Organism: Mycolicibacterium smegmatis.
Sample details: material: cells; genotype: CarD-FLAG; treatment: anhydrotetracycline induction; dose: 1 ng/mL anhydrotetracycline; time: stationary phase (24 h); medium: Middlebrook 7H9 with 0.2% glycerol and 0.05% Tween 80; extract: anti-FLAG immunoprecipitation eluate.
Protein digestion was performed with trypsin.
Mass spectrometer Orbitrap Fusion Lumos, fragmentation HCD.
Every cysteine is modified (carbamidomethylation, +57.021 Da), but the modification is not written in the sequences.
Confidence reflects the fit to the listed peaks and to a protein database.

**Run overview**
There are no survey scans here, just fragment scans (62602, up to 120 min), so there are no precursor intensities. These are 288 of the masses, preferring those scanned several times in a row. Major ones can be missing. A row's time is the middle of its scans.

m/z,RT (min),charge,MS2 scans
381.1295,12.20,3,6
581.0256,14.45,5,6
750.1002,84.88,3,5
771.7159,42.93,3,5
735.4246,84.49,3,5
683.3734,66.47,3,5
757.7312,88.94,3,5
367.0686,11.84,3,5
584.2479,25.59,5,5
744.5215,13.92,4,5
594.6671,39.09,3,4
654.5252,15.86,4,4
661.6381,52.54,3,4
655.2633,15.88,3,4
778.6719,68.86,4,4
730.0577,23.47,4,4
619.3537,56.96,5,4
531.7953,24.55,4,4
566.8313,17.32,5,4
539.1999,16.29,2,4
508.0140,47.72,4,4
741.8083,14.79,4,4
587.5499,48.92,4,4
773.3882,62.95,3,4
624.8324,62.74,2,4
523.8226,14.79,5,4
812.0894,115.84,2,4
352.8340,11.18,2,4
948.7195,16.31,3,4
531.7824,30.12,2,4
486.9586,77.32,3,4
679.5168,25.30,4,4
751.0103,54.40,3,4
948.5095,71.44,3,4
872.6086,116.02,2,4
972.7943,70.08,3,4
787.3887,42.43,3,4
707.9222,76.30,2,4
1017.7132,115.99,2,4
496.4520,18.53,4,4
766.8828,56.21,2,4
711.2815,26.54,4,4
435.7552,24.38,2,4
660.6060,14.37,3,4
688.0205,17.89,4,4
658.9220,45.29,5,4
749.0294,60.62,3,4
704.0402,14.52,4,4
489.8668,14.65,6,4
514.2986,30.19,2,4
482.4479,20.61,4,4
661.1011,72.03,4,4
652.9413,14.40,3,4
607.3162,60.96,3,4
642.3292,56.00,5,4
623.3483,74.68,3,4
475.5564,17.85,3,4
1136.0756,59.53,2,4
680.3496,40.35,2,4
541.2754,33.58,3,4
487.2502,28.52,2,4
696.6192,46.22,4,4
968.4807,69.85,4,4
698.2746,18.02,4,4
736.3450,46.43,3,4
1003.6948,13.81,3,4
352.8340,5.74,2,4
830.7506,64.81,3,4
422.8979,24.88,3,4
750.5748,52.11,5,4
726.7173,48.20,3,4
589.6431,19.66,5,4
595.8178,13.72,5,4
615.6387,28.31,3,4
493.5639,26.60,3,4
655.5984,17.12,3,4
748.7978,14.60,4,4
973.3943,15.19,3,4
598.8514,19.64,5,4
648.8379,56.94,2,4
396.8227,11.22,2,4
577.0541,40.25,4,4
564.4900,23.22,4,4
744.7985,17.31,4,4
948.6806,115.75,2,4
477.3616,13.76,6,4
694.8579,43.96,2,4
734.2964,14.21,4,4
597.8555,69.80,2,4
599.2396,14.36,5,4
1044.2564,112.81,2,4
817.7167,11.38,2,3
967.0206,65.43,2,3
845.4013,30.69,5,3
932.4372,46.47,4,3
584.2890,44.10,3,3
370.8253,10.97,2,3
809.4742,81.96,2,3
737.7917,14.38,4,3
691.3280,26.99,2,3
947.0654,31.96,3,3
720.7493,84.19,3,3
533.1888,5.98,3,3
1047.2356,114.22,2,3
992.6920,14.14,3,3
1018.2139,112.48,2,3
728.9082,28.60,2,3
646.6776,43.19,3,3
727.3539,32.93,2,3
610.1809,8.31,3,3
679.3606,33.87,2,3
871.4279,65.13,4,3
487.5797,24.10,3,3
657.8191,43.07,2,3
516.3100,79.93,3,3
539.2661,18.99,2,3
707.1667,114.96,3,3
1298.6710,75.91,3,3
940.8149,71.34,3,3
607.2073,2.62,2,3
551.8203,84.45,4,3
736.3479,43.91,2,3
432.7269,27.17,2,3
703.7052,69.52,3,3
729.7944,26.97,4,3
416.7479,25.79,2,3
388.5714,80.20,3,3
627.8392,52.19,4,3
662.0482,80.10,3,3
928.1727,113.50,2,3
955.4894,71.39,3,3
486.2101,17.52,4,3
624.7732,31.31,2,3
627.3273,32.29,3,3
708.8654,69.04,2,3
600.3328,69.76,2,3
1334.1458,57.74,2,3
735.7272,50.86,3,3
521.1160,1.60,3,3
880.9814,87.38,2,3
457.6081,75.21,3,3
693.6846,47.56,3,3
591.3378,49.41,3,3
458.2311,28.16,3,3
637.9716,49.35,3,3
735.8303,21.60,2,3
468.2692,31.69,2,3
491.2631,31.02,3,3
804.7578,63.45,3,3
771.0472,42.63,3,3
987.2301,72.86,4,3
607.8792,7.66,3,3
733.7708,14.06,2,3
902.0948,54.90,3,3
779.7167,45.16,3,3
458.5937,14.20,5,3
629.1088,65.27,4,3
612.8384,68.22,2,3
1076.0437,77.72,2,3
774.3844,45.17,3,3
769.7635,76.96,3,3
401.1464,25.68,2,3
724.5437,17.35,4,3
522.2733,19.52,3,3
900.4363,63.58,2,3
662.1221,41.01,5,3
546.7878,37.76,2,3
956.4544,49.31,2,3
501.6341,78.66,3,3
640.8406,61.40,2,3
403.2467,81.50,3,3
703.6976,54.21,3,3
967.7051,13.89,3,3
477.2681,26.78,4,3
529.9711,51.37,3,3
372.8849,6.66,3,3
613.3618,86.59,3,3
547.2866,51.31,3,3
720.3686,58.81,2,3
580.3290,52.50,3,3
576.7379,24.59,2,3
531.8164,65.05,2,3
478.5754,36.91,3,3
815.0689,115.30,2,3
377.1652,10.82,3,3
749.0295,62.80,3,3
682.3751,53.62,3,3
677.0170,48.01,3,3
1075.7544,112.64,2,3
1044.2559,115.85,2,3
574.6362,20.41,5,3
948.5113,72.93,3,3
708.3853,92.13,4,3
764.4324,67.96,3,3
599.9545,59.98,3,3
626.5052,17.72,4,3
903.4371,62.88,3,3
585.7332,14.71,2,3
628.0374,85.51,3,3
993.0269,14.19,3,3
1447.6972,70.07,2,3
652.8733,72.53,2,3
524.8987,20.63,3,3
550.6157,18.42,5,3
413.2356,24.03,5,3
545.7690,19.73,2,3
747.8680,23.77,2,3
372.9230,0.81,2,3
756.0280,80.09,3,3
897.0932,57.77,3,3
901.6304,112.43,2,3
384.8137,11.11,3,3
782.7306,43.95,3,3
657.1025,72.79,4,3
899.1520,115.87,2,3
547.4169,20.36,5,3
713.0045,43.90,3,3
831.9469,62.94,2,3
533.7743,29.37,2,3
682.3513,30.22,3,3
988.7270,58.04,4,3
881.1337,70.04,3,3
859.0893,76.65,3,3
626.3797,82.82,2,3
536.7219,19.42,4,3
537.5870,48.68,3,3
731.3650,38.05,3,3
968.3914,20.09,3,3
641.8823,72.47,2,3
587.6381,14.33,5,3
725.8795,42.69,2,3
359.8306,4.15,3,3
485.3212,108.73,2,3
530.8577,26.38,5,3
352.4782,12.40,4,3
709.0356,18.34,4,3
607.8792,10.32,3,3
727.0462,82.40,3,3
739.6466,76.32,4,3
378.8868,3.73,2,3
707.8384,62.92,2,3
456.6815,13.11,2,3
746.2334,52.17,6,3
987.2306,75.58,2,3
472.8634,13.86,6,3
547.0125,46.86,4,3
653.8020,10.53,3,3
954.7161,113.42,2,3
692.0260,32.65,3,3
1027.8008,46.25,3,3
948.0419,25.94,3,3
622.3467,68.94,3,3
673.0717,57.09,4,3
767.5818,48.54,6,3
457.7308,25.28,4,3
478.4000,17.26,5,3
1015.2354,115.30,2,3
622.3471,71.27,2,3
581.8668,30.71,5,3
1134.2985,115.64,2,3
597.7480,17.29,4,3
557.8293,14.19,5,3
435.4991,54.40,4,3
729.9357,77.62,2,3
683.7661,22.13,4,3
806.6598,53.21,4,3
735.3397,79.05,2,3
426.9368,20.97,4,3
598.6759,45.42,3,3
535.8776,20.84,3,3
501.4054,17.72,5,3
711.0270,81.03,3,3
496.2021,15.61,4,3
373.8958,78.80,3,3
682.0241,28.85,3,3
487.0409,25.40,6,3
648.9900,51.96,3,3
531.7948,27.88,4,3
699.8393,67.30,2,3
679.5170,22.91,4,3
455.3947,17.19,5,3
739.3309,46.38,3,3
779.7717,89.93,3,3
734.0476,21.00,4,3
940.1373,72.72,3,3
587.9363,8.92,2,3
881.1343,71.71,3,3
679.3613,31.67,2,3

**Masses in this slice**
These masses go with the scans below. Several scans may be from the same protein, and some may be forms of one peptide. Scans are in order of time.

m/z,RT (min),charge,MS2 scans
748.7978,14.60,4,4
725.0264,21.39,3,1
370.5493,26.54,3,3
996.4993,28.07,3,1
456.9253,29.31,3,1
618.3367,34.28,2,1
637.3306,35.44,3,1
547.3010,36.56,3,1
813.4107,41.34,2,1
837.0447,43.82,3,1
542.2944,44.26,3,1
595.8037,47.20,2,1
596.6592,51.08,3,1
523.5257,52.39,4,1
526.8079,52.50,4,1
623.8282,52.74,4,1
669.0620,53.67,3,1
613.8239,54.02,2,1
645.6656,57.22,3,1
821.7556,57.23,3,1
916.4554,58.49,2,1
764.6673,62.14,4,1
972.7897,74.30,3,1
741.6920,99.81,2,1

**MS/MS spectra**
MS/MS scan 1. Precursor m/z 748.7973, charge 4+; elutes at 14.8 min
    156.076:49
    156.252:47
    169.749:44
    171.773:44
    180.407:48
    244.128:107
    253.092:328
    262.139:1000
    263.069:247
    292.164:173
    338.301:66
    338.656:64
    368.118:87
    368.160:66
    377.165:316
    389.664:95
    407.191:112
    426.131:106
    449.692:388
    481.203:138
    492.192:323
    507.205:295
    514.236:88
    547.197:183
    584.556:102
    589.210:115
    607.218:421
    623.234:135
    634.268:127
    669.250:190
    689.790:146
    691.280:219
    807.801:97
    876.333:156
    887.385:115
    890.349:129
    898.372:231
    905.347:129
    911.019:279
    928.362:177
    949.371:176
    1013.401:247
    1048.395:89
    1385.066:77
Fragment ions: no ion series assigned
Possible identities: unknown

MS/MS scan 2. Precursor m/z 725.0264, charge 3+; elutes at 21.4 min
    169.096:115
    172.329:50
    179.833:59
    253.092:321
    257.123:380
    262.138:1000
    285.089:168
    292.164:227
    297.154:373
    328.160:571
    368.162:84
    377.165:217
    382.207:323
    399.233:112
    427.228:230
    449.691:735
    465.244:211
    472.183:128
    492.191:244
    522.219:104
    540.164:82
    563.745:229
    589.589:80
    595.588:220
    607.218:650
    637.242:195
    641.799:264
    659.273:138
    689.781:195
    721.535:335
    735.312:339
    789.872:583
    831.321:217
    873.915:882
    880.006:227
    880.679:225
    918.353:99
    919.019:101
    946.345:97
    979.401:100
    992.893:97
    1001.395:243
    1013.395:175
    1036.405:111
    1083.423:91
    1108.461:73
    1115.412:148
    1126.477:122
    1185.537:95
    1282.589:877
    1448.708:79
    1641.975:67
Fragment ions:
b3 257.123
PAQ internal 297.154
b4 328.160
a5 399.233
b5 427.228
PAPAQ internal 465.244
y13²⁺ 641.799
y16²⁺ 789.872
y18²⁺ 873.915
y12 1185.537
y13 1282.589
Possible identities: {"AGQAVPAPAQPGPTSAASMGNHR": 0.90}
Protein: CobQ/CobB/MinD/ParA nucleotide binding domain-containing protein (MSMEG_0067, A0QNJ7)

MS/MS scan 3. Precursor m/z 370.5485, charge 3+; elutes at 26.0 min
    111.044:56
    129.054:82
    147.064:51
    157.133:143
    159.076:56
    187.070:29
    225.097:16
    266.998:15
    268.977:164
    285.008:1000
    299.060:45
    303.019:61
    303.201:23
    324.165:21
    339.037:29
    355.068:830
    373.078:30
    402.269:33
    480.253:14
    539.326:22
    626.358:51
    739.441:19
Fragment ions:
a2 157.133
y3 303.201
y4 402.269
y5 539.326
y6 626.358
y7 739.441
Possible identities: {"AIDALSHVGVK": 0.90}
Protein: CobQ/CobB/MinD/ParA nucleotide binding domain-containing protein (MSMEG_0067, A0QNJ7)

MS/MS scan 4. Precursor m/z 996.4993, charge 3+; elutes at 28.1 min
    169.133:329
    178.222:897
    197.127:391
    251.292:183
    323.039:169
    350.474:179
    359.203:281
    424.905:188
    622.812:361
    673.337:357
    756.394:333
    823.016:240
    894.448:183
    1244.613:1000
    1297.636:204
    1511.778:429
Fragment ions:
a2 169.133
b2 197.127
y3 359.203
y12²⁺ 622.812
b15²⁺ 673.337
y15²⁺ 756.394
y12 1244.613
y13-H2O 1297.636
y15 1511.778
Possible identities: {"VPAGEKPPADAPSGAMPVAPTQTQSAATPSR": 0.60, "other": 0.40}
Protein: CobQ/CobB/MinD/ParA nucleotide binding domain-containing protein (MSMEG_0067, A0QNJ7), if the peptide is right

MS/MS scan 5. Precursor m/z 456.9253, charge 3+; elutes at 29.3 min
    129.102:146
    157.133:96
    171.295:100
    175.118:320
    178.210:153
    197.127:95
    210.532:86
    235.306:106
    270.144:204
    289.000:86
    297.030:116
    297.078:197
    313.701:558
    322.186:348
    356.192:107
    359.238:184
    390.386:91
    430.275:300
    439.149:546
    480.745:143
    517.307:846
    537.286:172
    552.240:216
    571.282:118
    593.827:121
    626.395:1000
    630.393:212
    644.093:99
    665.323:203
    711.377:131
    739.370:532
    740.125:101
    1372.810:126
Fragment ions:
y1 175.118
y3 359.238
y4 430.275
y5 517.307
b5 571.282
y6 630.393
a7 711.377
b7 739.370
Possible identities: {"GEIRDPALSAALR": 0.99}
Protein: DUF58 domain-containing protein (MSMEI_3067, I7G8K6)

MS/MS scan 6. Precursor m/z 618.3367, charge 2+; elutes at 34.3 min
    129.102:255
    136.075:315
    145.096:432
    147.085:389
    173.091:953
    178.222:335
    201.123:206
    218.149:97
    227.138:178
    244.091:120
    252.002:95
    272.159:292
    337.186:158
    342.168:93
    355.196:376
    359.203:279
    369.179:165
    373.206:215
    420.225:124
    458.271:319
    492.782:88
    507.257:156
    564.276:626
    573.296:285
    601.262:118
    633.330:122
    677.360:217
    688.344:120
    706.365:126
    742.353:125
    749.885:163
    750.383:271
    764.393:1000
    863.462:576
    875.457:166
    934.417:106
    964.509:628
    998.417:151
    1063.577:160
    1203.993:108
Fragment ions:
y1-H2O 129.102
a2 145.096
b2 173.091
y2-NH3 201.123
y2 218.149
b3 272.159
b4-H2O 355.196
b4 373.206
y4 420.225
y5 507.257
y6 564.276
y7 677.360
y8 764.393
y9 863.462
y10 964.509
y11 1063.577
Possible identities: {"TAVTVSLGSAMAK": 0.99}
Protein: CobQ/CobB/MinD/ParA nucleotide binding domain-containing protein (MSMEG_0067, A0QNJ7)
Likely co-fragmented peptide: KKGGEVEFVSADQVDYM[+15.9949]DVSPR, 4+, precursor 618.80. Ions: y3 359.203, y4 458.271, y5 573.296, b8 875.457, y8 998.417

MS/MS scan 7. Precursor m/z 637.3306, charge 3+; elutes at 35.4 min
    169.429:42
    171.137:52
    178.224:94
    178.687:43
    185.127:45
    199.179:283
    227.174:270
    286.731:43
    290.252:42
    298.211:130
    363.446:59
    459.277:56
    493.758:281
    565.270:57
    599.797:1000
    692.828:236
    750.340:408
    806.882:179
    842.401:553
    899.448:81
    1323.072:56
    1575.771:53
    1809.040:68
Fragment ions:
LA internal 185.127
a2 199.179
b2 227.174
b3 298.211
y4 459.277
y10²⁺ 493.758
y12²⁺ 599.797
y14²⁺ 692.828
y15²⁺ 750.340
y16²⁺ 806.882
y17²⁺ 842.401
Possible identities: {"ILAIDADPDGGNLADRAGR": 0.90}
Protein: CobQ/CobB/MinD/ParA nucleotide binding domain-containing protein (MSMEG_0067, A0QNJ7)

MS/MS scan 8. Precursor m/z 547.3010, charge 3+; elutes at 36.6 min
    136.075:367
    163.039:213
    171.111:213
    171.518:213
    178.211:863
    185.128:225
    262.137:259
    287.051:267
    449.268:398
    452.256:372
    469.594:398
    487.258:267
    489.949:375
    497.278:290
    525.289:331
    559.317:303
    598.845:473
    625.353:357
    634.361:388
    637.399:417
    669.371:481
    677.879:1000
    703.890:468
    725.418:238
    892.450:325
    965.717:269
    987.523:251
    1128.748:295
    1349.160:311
Fragment ions:
y7²⁺ 449.268
y12³⁺ 452.256
y13³⁺ 489.949
y10²⁺ 598.845
y11-H2O²⁺ 625.353
y11²⁺ 634.361
y12-NH3²⁺ 669.371
y12²⁺ 677.879
y13-H2O²⁺ 725.418
Possible identities: {"GDLSAAIDALRRPER": 0.90}
Protein: DUF58 domain-containing protein (MSMEI_3067, I7G8K6)

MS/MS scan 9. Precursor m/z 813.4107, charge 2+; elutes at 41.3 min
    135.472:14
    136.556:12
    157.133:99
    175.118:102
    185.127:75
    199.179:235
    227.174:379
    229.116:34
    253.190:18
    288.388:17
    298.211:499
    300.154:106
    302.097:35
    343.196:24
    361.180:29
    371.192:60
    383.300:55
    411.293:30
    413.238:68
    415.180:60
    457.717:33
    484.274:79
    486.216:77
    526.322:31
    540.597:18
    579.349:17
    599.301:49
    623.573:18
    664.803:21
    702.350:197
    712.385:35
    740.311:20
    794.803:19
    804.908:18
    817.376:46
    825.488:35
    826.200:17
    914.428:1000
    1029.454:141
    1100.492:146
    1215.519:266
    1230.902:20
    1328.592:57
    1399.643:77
Against scan 7, the neutral mass is about 284.16 Da lighter. Recurring here: scan 7's b2 and b3. Moved by the same mass, divided by the ion's charge: that scan's y4 to 175.118 (y1 here), y12²⁺ to 457.717 (y9²⁺ here), y16²⁺ to 664.803 (y13²⁺ here).
Fragment ions:
LA-CO internal 157.133
y1 175.118
LA internal 185.127
a2 199.179
b2 227.174
ID internal 229.116
b3 298.211
AID internal 300.154
DAD internal 302.097
y3 361.180
AIDA internal 371.192
a4 383.300
b4 411.293
LAID internal 413.238
IDAD internal 415.180
y9²⁺ 457.717
b5 526.322
b6-H2O 579.349
y13²⁺ 664.803
y7 702.350
b7 712.385
y8 817.376
y9 914.428
y10 1029.454
y11 1100.492
y12 1215.519
y13 1328.592
y14 1399.643
Possible identities: {"ILAIDADPDGGNLADR": 0.99}
Protein: CobQ/CobB/MinD/ParA nucleotide binding domain-containing protein (MSMEG_0067, A0QNJ7)

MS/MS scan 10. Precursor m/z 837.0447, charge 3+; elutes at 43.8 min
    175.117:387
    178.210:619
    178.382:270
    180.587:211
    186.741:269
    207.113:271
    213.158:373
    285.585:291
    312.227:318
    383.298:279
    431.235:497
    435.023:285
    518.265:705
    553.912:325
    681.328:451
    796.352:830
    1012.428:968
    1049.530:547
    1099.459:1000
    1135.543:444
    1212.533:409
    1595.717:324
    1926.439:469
Fragment ions:
y1 175.117
a2 207.113
VL internal 213.158
y4 431.235
y5 518.265
y6 681.328
y7 796.352
y9 1012.428
y10 1099.459
y11 1212.533
Possible identities: {"AYTSMNSSNLEVLSSEDYSGAQR": 0.90}
Protein: CobQ/CobB/MinD/ParA nucleotide binding domain-containing protein (MSMEG_0067, A0QNJ7)

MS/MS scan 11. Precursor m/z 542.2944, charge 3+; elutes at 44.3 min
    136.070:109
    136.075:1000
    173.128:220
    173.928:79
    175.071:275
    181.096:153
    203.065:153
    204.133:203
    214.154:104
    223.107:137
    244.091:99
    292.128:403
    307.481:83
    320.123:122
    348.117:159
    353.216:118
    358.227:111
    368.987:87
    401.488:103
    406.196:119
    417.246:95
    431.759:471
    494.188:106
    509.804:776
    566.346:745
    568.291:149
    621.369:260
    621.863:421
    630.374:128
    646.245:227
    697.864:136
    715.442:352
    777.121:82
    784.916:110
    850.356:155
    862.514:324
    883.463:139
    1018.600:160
Fragment ions:
immonium Y 136.075
a2 175.071
b2 203.065
y2 204.133
YQ internal 292.128
b3-H2O 348.117
y8²⁺ 358.227
y5 417.246
y9²⁺ 431.759
b4 494.188
y11²⁺ 509.804
y12²⁺ 566.346
y13-NH3²⁺ 621.863
y13²⁺ 630.374
y8 715.442
y9 862.514
y11 1018.600
Possible identities: {"DSYQIGVFGLKGGVGK": 0.99}
Protein: CobQ/CobB/MinD/ParA nucleotide binding domain-containing protein (MSMEG_0067, A0QNJ7)

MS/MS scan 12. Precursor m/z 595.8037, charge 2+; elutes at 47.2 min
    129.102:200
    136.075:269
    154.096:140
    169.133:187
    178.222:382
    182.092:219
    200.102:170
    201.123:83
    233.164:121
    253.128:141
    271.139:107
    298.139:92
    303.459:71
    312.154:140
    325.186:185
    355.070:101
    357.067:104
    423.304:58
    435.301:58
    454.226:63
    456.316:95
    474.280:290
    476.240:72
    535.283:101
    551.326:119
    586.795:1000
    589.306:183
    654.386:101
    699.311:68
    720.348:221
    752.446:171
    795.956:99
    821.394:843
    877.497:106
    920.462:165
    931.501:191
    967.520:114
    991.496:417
Fragment ions:
b2-H2O 182.092
b2 200.102
VT internal 201.123
b3-H2O 253.128
b3 271.139
b5-NH3 454.226
y3 474.280
precursor-H2O²⁺ 586.795
y4 589.306
b7-H2O 699.311
y5 720.348
y6 821.394
y7 920.462
y8 991.496
Possible identities: {"QAAVTMDWLR": 0.99}
Protein: CobQ/CobB/MinD/ParA nucleotide binding domain-containing protein (MSMEG_0067, A0QNJ7)

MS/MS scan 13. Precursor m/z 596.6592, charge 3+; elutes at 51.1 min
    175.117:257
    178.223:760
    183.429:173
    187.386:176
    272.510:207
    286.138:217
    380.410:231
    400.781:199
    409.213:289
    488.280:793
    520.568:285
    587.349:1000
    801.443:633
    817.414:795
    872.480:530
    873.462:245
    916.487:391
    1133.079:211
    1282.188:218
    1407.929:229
Fragment ions:
y1 175.117
VAD internal 286.138
b8²⁺ 409.213
y4 488.280
y5 587.349
y7 801.443
b8 817.414
y8 872.480
b9 916.487
Possible identities: {"APHVEPSVVADVVELAR": 0.90}
Protein: ATPase associated with various cellular activities AAA_5 (MSMEI_6080, I7GFJ6)

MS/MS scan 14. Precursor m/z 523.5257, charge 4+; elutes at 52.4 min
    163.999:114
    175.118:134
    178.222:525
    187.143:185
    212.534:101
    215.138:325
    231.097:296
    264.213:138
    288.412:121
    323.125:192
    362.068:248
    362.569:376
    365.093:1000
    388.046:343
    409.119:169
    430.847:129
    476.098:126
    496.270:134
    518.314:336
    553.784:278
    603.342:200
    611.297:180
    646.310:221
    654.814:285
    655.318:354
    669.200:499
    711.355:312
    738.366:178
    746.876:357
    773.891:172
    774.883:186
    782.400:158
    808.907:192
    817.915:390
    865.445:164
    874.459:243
Fragment ions:
y1 175.118
a2 187.143
b2 215.138
TE internal 231.097
y7²⁺ 496.270
y8²⁺ 553.784
y9²⁺ 611.297
y10-NH3²⁺ 646.310
y10²⁺ 654.814
y10²⁺ M+1 655.318
y11²⁺ 711.355
y12-NH3²⁺ 738.366
y12²⁺ 746.876
y13-NH3²⁺ 773.891
y13²⁺ 782.400
y14-H2O²⁺ 808.907
y14²⁺ 817.915
y15-H2O²⁺ 865.445
y15²⁺ 874.459
Possible identities: {"ITELAAALSDDFDRLERR": 0.99}
Protein: CobQ/CobB/MinD/ParA nucleotide binding domain-containing protein (MSMEG_0067, A0QNJ7)

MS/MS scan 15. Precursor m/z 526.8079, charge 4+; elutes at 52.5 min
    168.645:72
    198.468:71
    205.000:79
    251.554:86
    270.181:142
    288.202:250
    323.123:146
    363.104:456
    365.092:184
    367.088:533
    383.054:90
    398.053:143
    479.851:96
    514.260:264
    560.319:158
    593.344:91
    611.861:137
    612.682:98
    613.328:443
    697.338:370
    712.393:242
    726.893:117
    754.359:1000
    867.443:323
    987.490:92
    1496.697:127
Fragment ions:
b3 270.181
y2 288.202
y14³⁺ 560.319
y15³⁺ 593.344
y10²⁺ 611.861
y5-H2O 613.328
y12²⁺ 726.893
Possible identities: {"GVLGVLIDDPKPIRLDDIR": 0.90}
Protein: GAF family protein (MSMEG_5241, A0R2U9)
Likely co-fragmented peptide: SGAQVAVVIGGGNFFR, 3+, precursor 526.95. Ions: b6 514.260, y6 697.338, b8 712.393, y7 754.359, y8 867.443

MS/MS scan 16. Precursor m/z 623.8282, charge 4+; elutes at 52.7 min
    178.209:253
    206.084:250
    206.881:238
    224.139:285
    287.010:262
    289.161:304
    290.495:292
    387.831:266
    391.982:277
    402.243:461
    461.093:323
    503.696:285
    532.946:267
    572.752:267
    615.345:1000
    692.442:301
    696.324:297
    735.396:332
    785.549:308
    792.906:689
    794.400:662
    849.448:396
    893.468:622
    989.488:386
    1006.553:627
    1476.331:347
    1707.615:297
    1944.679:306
Fragment ions:
y3 289.161
y4 402.243
b7 696.324
y13²⁺ 735.396
y14²⁺ 792.906
y15²⁺ 849.448
b18²⁺ 989.488
Possible identities: {"ASHTAEVVLDNVRLPEDMILGGR": 0.90}
Protein: Acyl-CoA dehydrogenase (MSMEG_0531, A0QPV4)

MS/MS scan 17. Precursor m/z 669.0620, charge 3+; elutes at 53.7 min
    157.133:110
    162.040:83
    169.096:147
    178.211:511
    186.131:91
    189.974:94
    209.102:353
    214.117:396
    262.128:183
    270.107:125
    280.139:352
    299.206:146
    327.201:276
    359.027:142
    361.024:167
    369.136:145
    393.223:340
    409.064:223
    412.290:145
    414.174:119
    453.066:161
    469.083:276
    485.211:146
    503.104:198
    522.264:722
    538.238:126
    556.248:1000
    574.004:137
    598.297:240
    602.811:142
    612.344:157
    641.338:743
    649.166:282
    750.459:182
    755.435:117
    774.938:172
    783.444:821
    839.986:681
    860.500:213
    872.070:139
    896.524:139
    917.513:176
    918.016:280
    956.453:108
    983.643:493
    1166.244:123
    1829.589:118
Fragment ions:
b3 214.117
a4 299.206
b4 327.201
y15-NH3²⁺ 774.938
y15²⁺ 783.444
y16²⁺ 839.986
y17²⁺ 896.524
y9 983.643
Possible identities: {"AAALLGTEASHPLLLSTLVK": 0.60, "other": 0.40}
Protein: ATPase associated with various cellular activities AAA_5 (MSMEI_6080, I7GFJ6), if the peptide is right

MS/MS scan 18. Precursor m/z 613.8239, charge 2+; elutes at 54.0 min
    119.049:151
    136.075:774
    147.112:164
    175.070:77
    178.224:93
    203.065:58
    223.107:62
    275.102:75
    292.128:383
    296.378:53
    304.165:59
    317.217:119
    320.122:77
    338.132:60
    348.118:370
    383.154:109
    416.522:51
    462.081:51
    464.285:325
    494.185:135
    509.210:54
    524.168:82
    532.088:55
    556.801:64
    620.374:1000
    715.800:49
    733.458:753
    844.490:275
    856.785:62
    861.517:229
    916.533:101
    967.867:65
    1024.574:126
Relative to scan 11, this peptide measures about 398.23 Da lighter. The peaks in common include that scan's b2 and b4. Moved by the same mass: scan 11's y8 to 317.217 (y3 here), y9 to 464.285 (y4 here), y11 to 620.374 (y6 here).
Fragment ions:
immonium Y 136.075
y1 147.112
a2 175.070
b2 203.065
YQ internal 292.128
GVF internal 304.165
y3 317.217
a3 338.132
b3-H2O 348.118
y4 464.285
b4 494.185
y6 620.374
y7 733.458
y8-NH3 844.490
y8 861.517
y9 1024.574
Possible identities: {"DSYQIGVFGLK": 0.99}
Protein: CobQ/CobB/MinD/ParA nucleotide binding domain-containing protein (MSMEG_0067, A0QNJ7)

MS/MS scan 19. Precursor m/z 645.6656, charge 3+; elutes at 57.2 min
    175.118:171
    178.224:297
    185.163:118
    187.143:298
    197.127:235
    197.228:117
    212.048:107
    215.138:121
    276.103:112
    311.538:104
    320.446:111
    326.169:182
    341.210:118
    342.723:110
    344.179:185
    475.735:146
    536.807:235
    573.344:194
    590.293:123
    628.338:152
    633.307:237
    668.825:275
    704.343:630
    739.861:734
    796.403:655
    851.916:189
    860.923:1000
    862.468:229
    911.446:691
Compared with scan 14, the neutral mass is about 156.10 Da lighter. Shared peaks include that scan's b2 and y1. Moved by the same mass, divided by the ion's charge: scan 14's y8²⁺ to 475.735 (y7²⁺ here), y11²⁺ to 633.307 (y10²⁺ here), y12²⁺ to 668.825 (y11²⁺ here), y13²⁺ to 704.343 (y12²⁺ here), y14²⁺ to 739.861 (y13²⁺ here).
Fragment ions:
y1 175.118
a2 187.143
b2-H2O 197.127
b2 215.138
b3-H2O 326.169
b3 344.179
y7²⁺ 475.735
y4 573.344
y10²⁺ 633.307
y11²⁺ 668.825
y12²⁺ 704.343
y13²⁺ 739.861
y14²⁺ 796.403
y15-H2O²⁺ 851.916
y15²⁺ 860.923
y16²⁺ 911.446
Possible identities: {"ITELAAALSDDFDRLER": 0.99}
Protein: CobQ/CobB/MinD/ParA nucleotide binding domain-containing protein (MSMEG_0067, A0QNJ7)

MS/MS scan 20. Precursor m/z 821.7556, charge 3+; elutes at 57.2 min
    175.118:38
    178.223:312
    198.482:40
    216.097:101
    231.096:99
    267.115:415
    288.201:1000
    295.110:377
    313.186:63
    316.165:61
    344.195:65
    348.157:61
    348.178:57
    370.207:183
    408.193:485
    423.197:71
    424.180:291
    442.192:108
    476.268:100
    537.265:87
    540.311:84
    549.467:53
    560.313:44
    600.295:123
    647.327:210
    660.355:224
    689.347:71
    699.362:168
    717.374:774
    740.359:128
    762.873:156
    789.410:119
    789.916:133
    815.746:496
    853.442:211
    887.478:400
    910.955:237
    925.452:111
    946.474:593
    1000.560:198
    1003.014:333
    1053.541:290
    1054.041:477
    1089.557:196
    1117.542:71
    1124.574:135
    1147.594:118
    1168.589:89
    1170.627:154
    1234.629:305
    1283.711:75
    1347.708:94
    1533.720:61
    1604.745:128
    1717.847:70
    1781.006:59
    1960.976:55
Fragment ions:
y1 175.118
b2 216.097
y2 288.201
b5-NH3 442.192
y10²⁺ 647.327
y12²⁺ 740.359
precursor-H2O³⁺ 815.746
y14²⁺ 853.442
y15²⁺ 910.955
y16²⁺ 946.474
y17²⁺ 1003.014
y18²⁺ 1053.541
y18²⁺ M+1 1054.041
y20²⁺ 1124.574
Possible identities: {"QSAATIADLLADQELSRYNDIR": 0.90}
Protein: CobQ/CobB/MinD/ParA nucleotide binding domain-containing protein (MSMEG_0067, A0QNJ7)
Likely co-fragmented peptide: M[+15.9949]FLSM[+15.9949]LGIGPSKTEV, 2+, precursor 821.42. Ions: b2 295.110, b3 408.193, y4 476.268, y6 660.355, y7 717.374, y9 887.478, b8 925.452, y10 1000.560, y11 1147.594, y12 1234.629, y13 1347.708

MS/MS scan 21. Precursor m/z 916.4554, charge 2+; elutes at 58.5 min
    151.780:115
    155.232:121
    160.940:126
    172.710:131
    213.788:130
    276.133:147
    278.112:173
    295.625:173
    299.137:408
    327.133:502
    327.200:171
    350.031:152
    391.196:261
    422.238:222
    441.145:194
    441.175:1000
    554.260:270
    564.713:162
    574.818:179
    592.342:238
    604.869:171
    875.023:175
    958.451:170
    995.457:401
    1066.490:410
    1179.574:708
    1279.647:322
Fragment ions:
FQ internal 276.133
YN internal 278.112
a2 299.137
b2 327.133
NLV internal 327.200
YNL internal 391.196
y3 422.238
b3 441.175
b4 554.260
y5 592.342
y9 995.457
y10 1066.490
y11 1179.574
Possible identities: {"YYNLVLADCGAGLFQK": 0.99}
Protein: CobQ/CobB/MinD/ParA nucleotide binding domain-containing protein (MSMEG_0067, A0QNJ7)

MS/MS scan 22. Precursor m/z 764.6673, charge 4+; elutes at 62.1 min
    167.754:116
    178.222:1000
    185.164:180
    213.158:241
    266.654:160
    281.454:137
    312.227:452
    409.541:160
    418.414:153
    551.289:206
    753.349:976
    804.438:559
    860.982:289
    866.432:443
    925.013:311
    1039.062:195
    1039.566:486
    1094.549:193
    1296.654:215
Fragment ions:
a2 185.164
b2 213.158
b3 312.227
y4 551.289
y6 753.349
b15²⁺ 804.438
b16²⁺ 860.982
y7 866.432
b17²⁺ 925.013
b19²⁺ 1039.062
y9 1094.549
Possible identities: {"VIVLPYDKHIAAGTEIQLDLLSDTFQR": 0.90}
Protein: CobQ/CobB/MinD/ParA nucleotide binding domain-containing protein (MSMEG_0067, A0QNJ7)

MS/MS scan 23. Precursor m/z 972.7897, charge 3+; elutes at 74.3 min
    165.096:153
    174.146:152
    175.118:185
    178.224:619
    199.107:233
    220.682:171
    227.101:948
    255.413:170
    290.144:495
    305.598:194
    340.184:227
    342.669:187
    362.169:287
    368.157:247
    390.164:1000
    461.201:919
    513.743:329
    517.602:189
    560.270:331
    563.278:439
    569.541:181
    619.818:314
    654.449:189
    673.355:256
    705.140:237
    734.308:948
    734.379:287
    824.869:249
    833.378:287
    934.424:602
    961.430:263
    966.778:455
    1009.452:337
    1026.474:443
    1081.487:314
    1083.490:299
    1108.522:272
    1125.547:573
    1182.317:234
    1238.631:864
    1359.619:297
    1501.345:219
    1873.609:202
Fragment ions: no ion series assigned
Possible identities: none found

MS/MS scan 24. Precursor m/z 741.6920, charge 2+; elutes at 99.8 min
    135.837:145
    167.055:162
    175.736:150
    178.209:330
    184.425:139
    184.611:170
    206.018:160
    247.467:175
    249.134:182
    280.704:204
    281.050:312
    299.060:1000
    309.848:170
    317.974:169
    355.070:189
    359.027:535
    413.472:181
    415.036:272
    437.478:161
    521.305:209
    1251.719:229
Fragment ions: no ion series assigned
Possible identities: no reliable match

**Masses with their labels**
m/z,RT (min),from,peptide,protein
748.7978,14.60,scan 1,unknown,-
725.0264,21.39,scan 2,AGQAVPAPAQPGPTSAASMGNHR,CobQ/CobB/MinD/ParA nucleotide binding domain-containing protein (A0QNJ7)
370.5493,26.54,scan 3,AIDALSHVGVK,CobQ/CobB/MinD/ParA nucleotide binding domain-containing protein (A0QNJ7)
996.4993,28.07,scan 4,VPAGEKPPADAPSGAMPVAPTQTQSAATPSR (uncertain),"CobQ/CobB/MinD/ParA nucleotide binding domain-containing protein (A0QNJ7), if the peptide is right"
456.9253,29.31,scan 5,GEIRDPALSAALR,DUF58 domain-containing protein (I7G8K6)
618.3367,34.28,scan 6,TAVTVSLGSAMAK,CobQ/CobB/MinD/ParA nucleotide binding domain-containing protein (A0QNJ7)
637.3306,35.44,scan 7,ILAIDADPDGGNLADRAGR,CobQ/CobB/MinD/ParA nucleotide binding domain-containing protein (A0QNJ7)
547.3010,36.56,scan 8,GDLSAAIDALRRPER,DUF58 domain-containing protein (I7G8K6)
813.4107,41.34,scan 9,ILAIDADPDGGNLADR,CobQ/CobB/MinD/ParA nucleotide binding domain-containing protein (A0QNJ7)
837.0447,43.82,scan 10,AYTSMNSSNLEVLSSEDYSGAQR,CobQ/CobB/MinD/ParA nucleotide binding domain-containing protein (A0QNJ7)
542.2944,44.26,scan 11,DSYQIGVFGLKGGVGK,CobQ/CobB/MinD/ParA nucleotide binding domain-containing protein (A0QNJ7)
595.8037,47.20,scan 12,QAAVTMDWLR,CobQ/CobB/MinD/ParA nucleotide binding domain-containing protein (A0QNJ7)
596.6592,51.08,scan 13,APHVEPSVVADVVELAR,ATPase associated with various cellular activities AAA_5 (I7GFJ6)
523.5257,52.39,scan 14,ITELAAALSDDFDRLERR,CobQ/CobB/MinD/ParA nucleotide binding domain-containing protein (A0QNJ7)
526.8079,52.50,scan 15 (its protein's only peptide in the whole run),GVLGVLIDDPKPIRLDDIR,GAF family protein (A0R2U9) (rests on one peptide)
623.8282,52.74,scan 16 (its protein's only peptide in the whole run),ASHTAEVVLDNVRLPEDMILGGR,Acyl-CoA dehydrogenase (A0QPV4) (rests on one peptide)
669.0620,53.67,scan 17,AAALLGTEASHPLLLSTLVK (uncertain),"ATPase associated with various cellular activities AAA_5 (I7GFJ6), if the peptide is right"
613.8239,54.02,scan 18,DSYQIGVFGLK,CobQ/CobB/MinD/ParA nucleotide binding domain-containing protein (A0QNJ7)
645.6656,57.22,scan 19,ITELAAALSDDFDRLER,CobQ/CobB/MinD/ParA nucleotide binding domain-containing protein (A0QNJ7)
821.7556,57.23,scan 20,QSAATIADLLADQELSRYNDIR,CobQ/CobB/MinD/ParA nucleotide binding domain-containing protein (A0QNJ7)
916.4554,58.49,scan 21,YYNLVLADCGAGLFQK,CobQ/CobB/MinD/ParA nucleotide binding domain-containing protein (A0QNJ7)
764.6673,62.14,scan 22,VIVLPYDKHIAAGTEIQLDLLSDTFQR,CobQ/CobB/MinD/ParA nucleotide binding domain-containing protein (A0QNJ7)
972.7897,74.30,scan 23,unknown,-
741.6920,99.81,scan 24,unknown,-

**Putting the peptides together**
- Scans 2, 3, 6, 7, 9, 10, 11, 12, 14, 18, 19, 20, 21 and 22: 14 peptides of CobQ/CobB/MinD/ParA nucleotide binding domain-containing protein (MSMEG_0067, A0QNJ7). These scans cover residues 145-178, 223-251, 257-320, 337-352, 377-386, 429-455 and 457-474 of its 474 residues. Scan 4 may belong here too.
- Scans 5 and 8: 2 peptides of DUF58 domain-containing protein (MSMEI_3067, I7G8K6). These scans cover residues 17-29 and 179-193 of its 315 residues.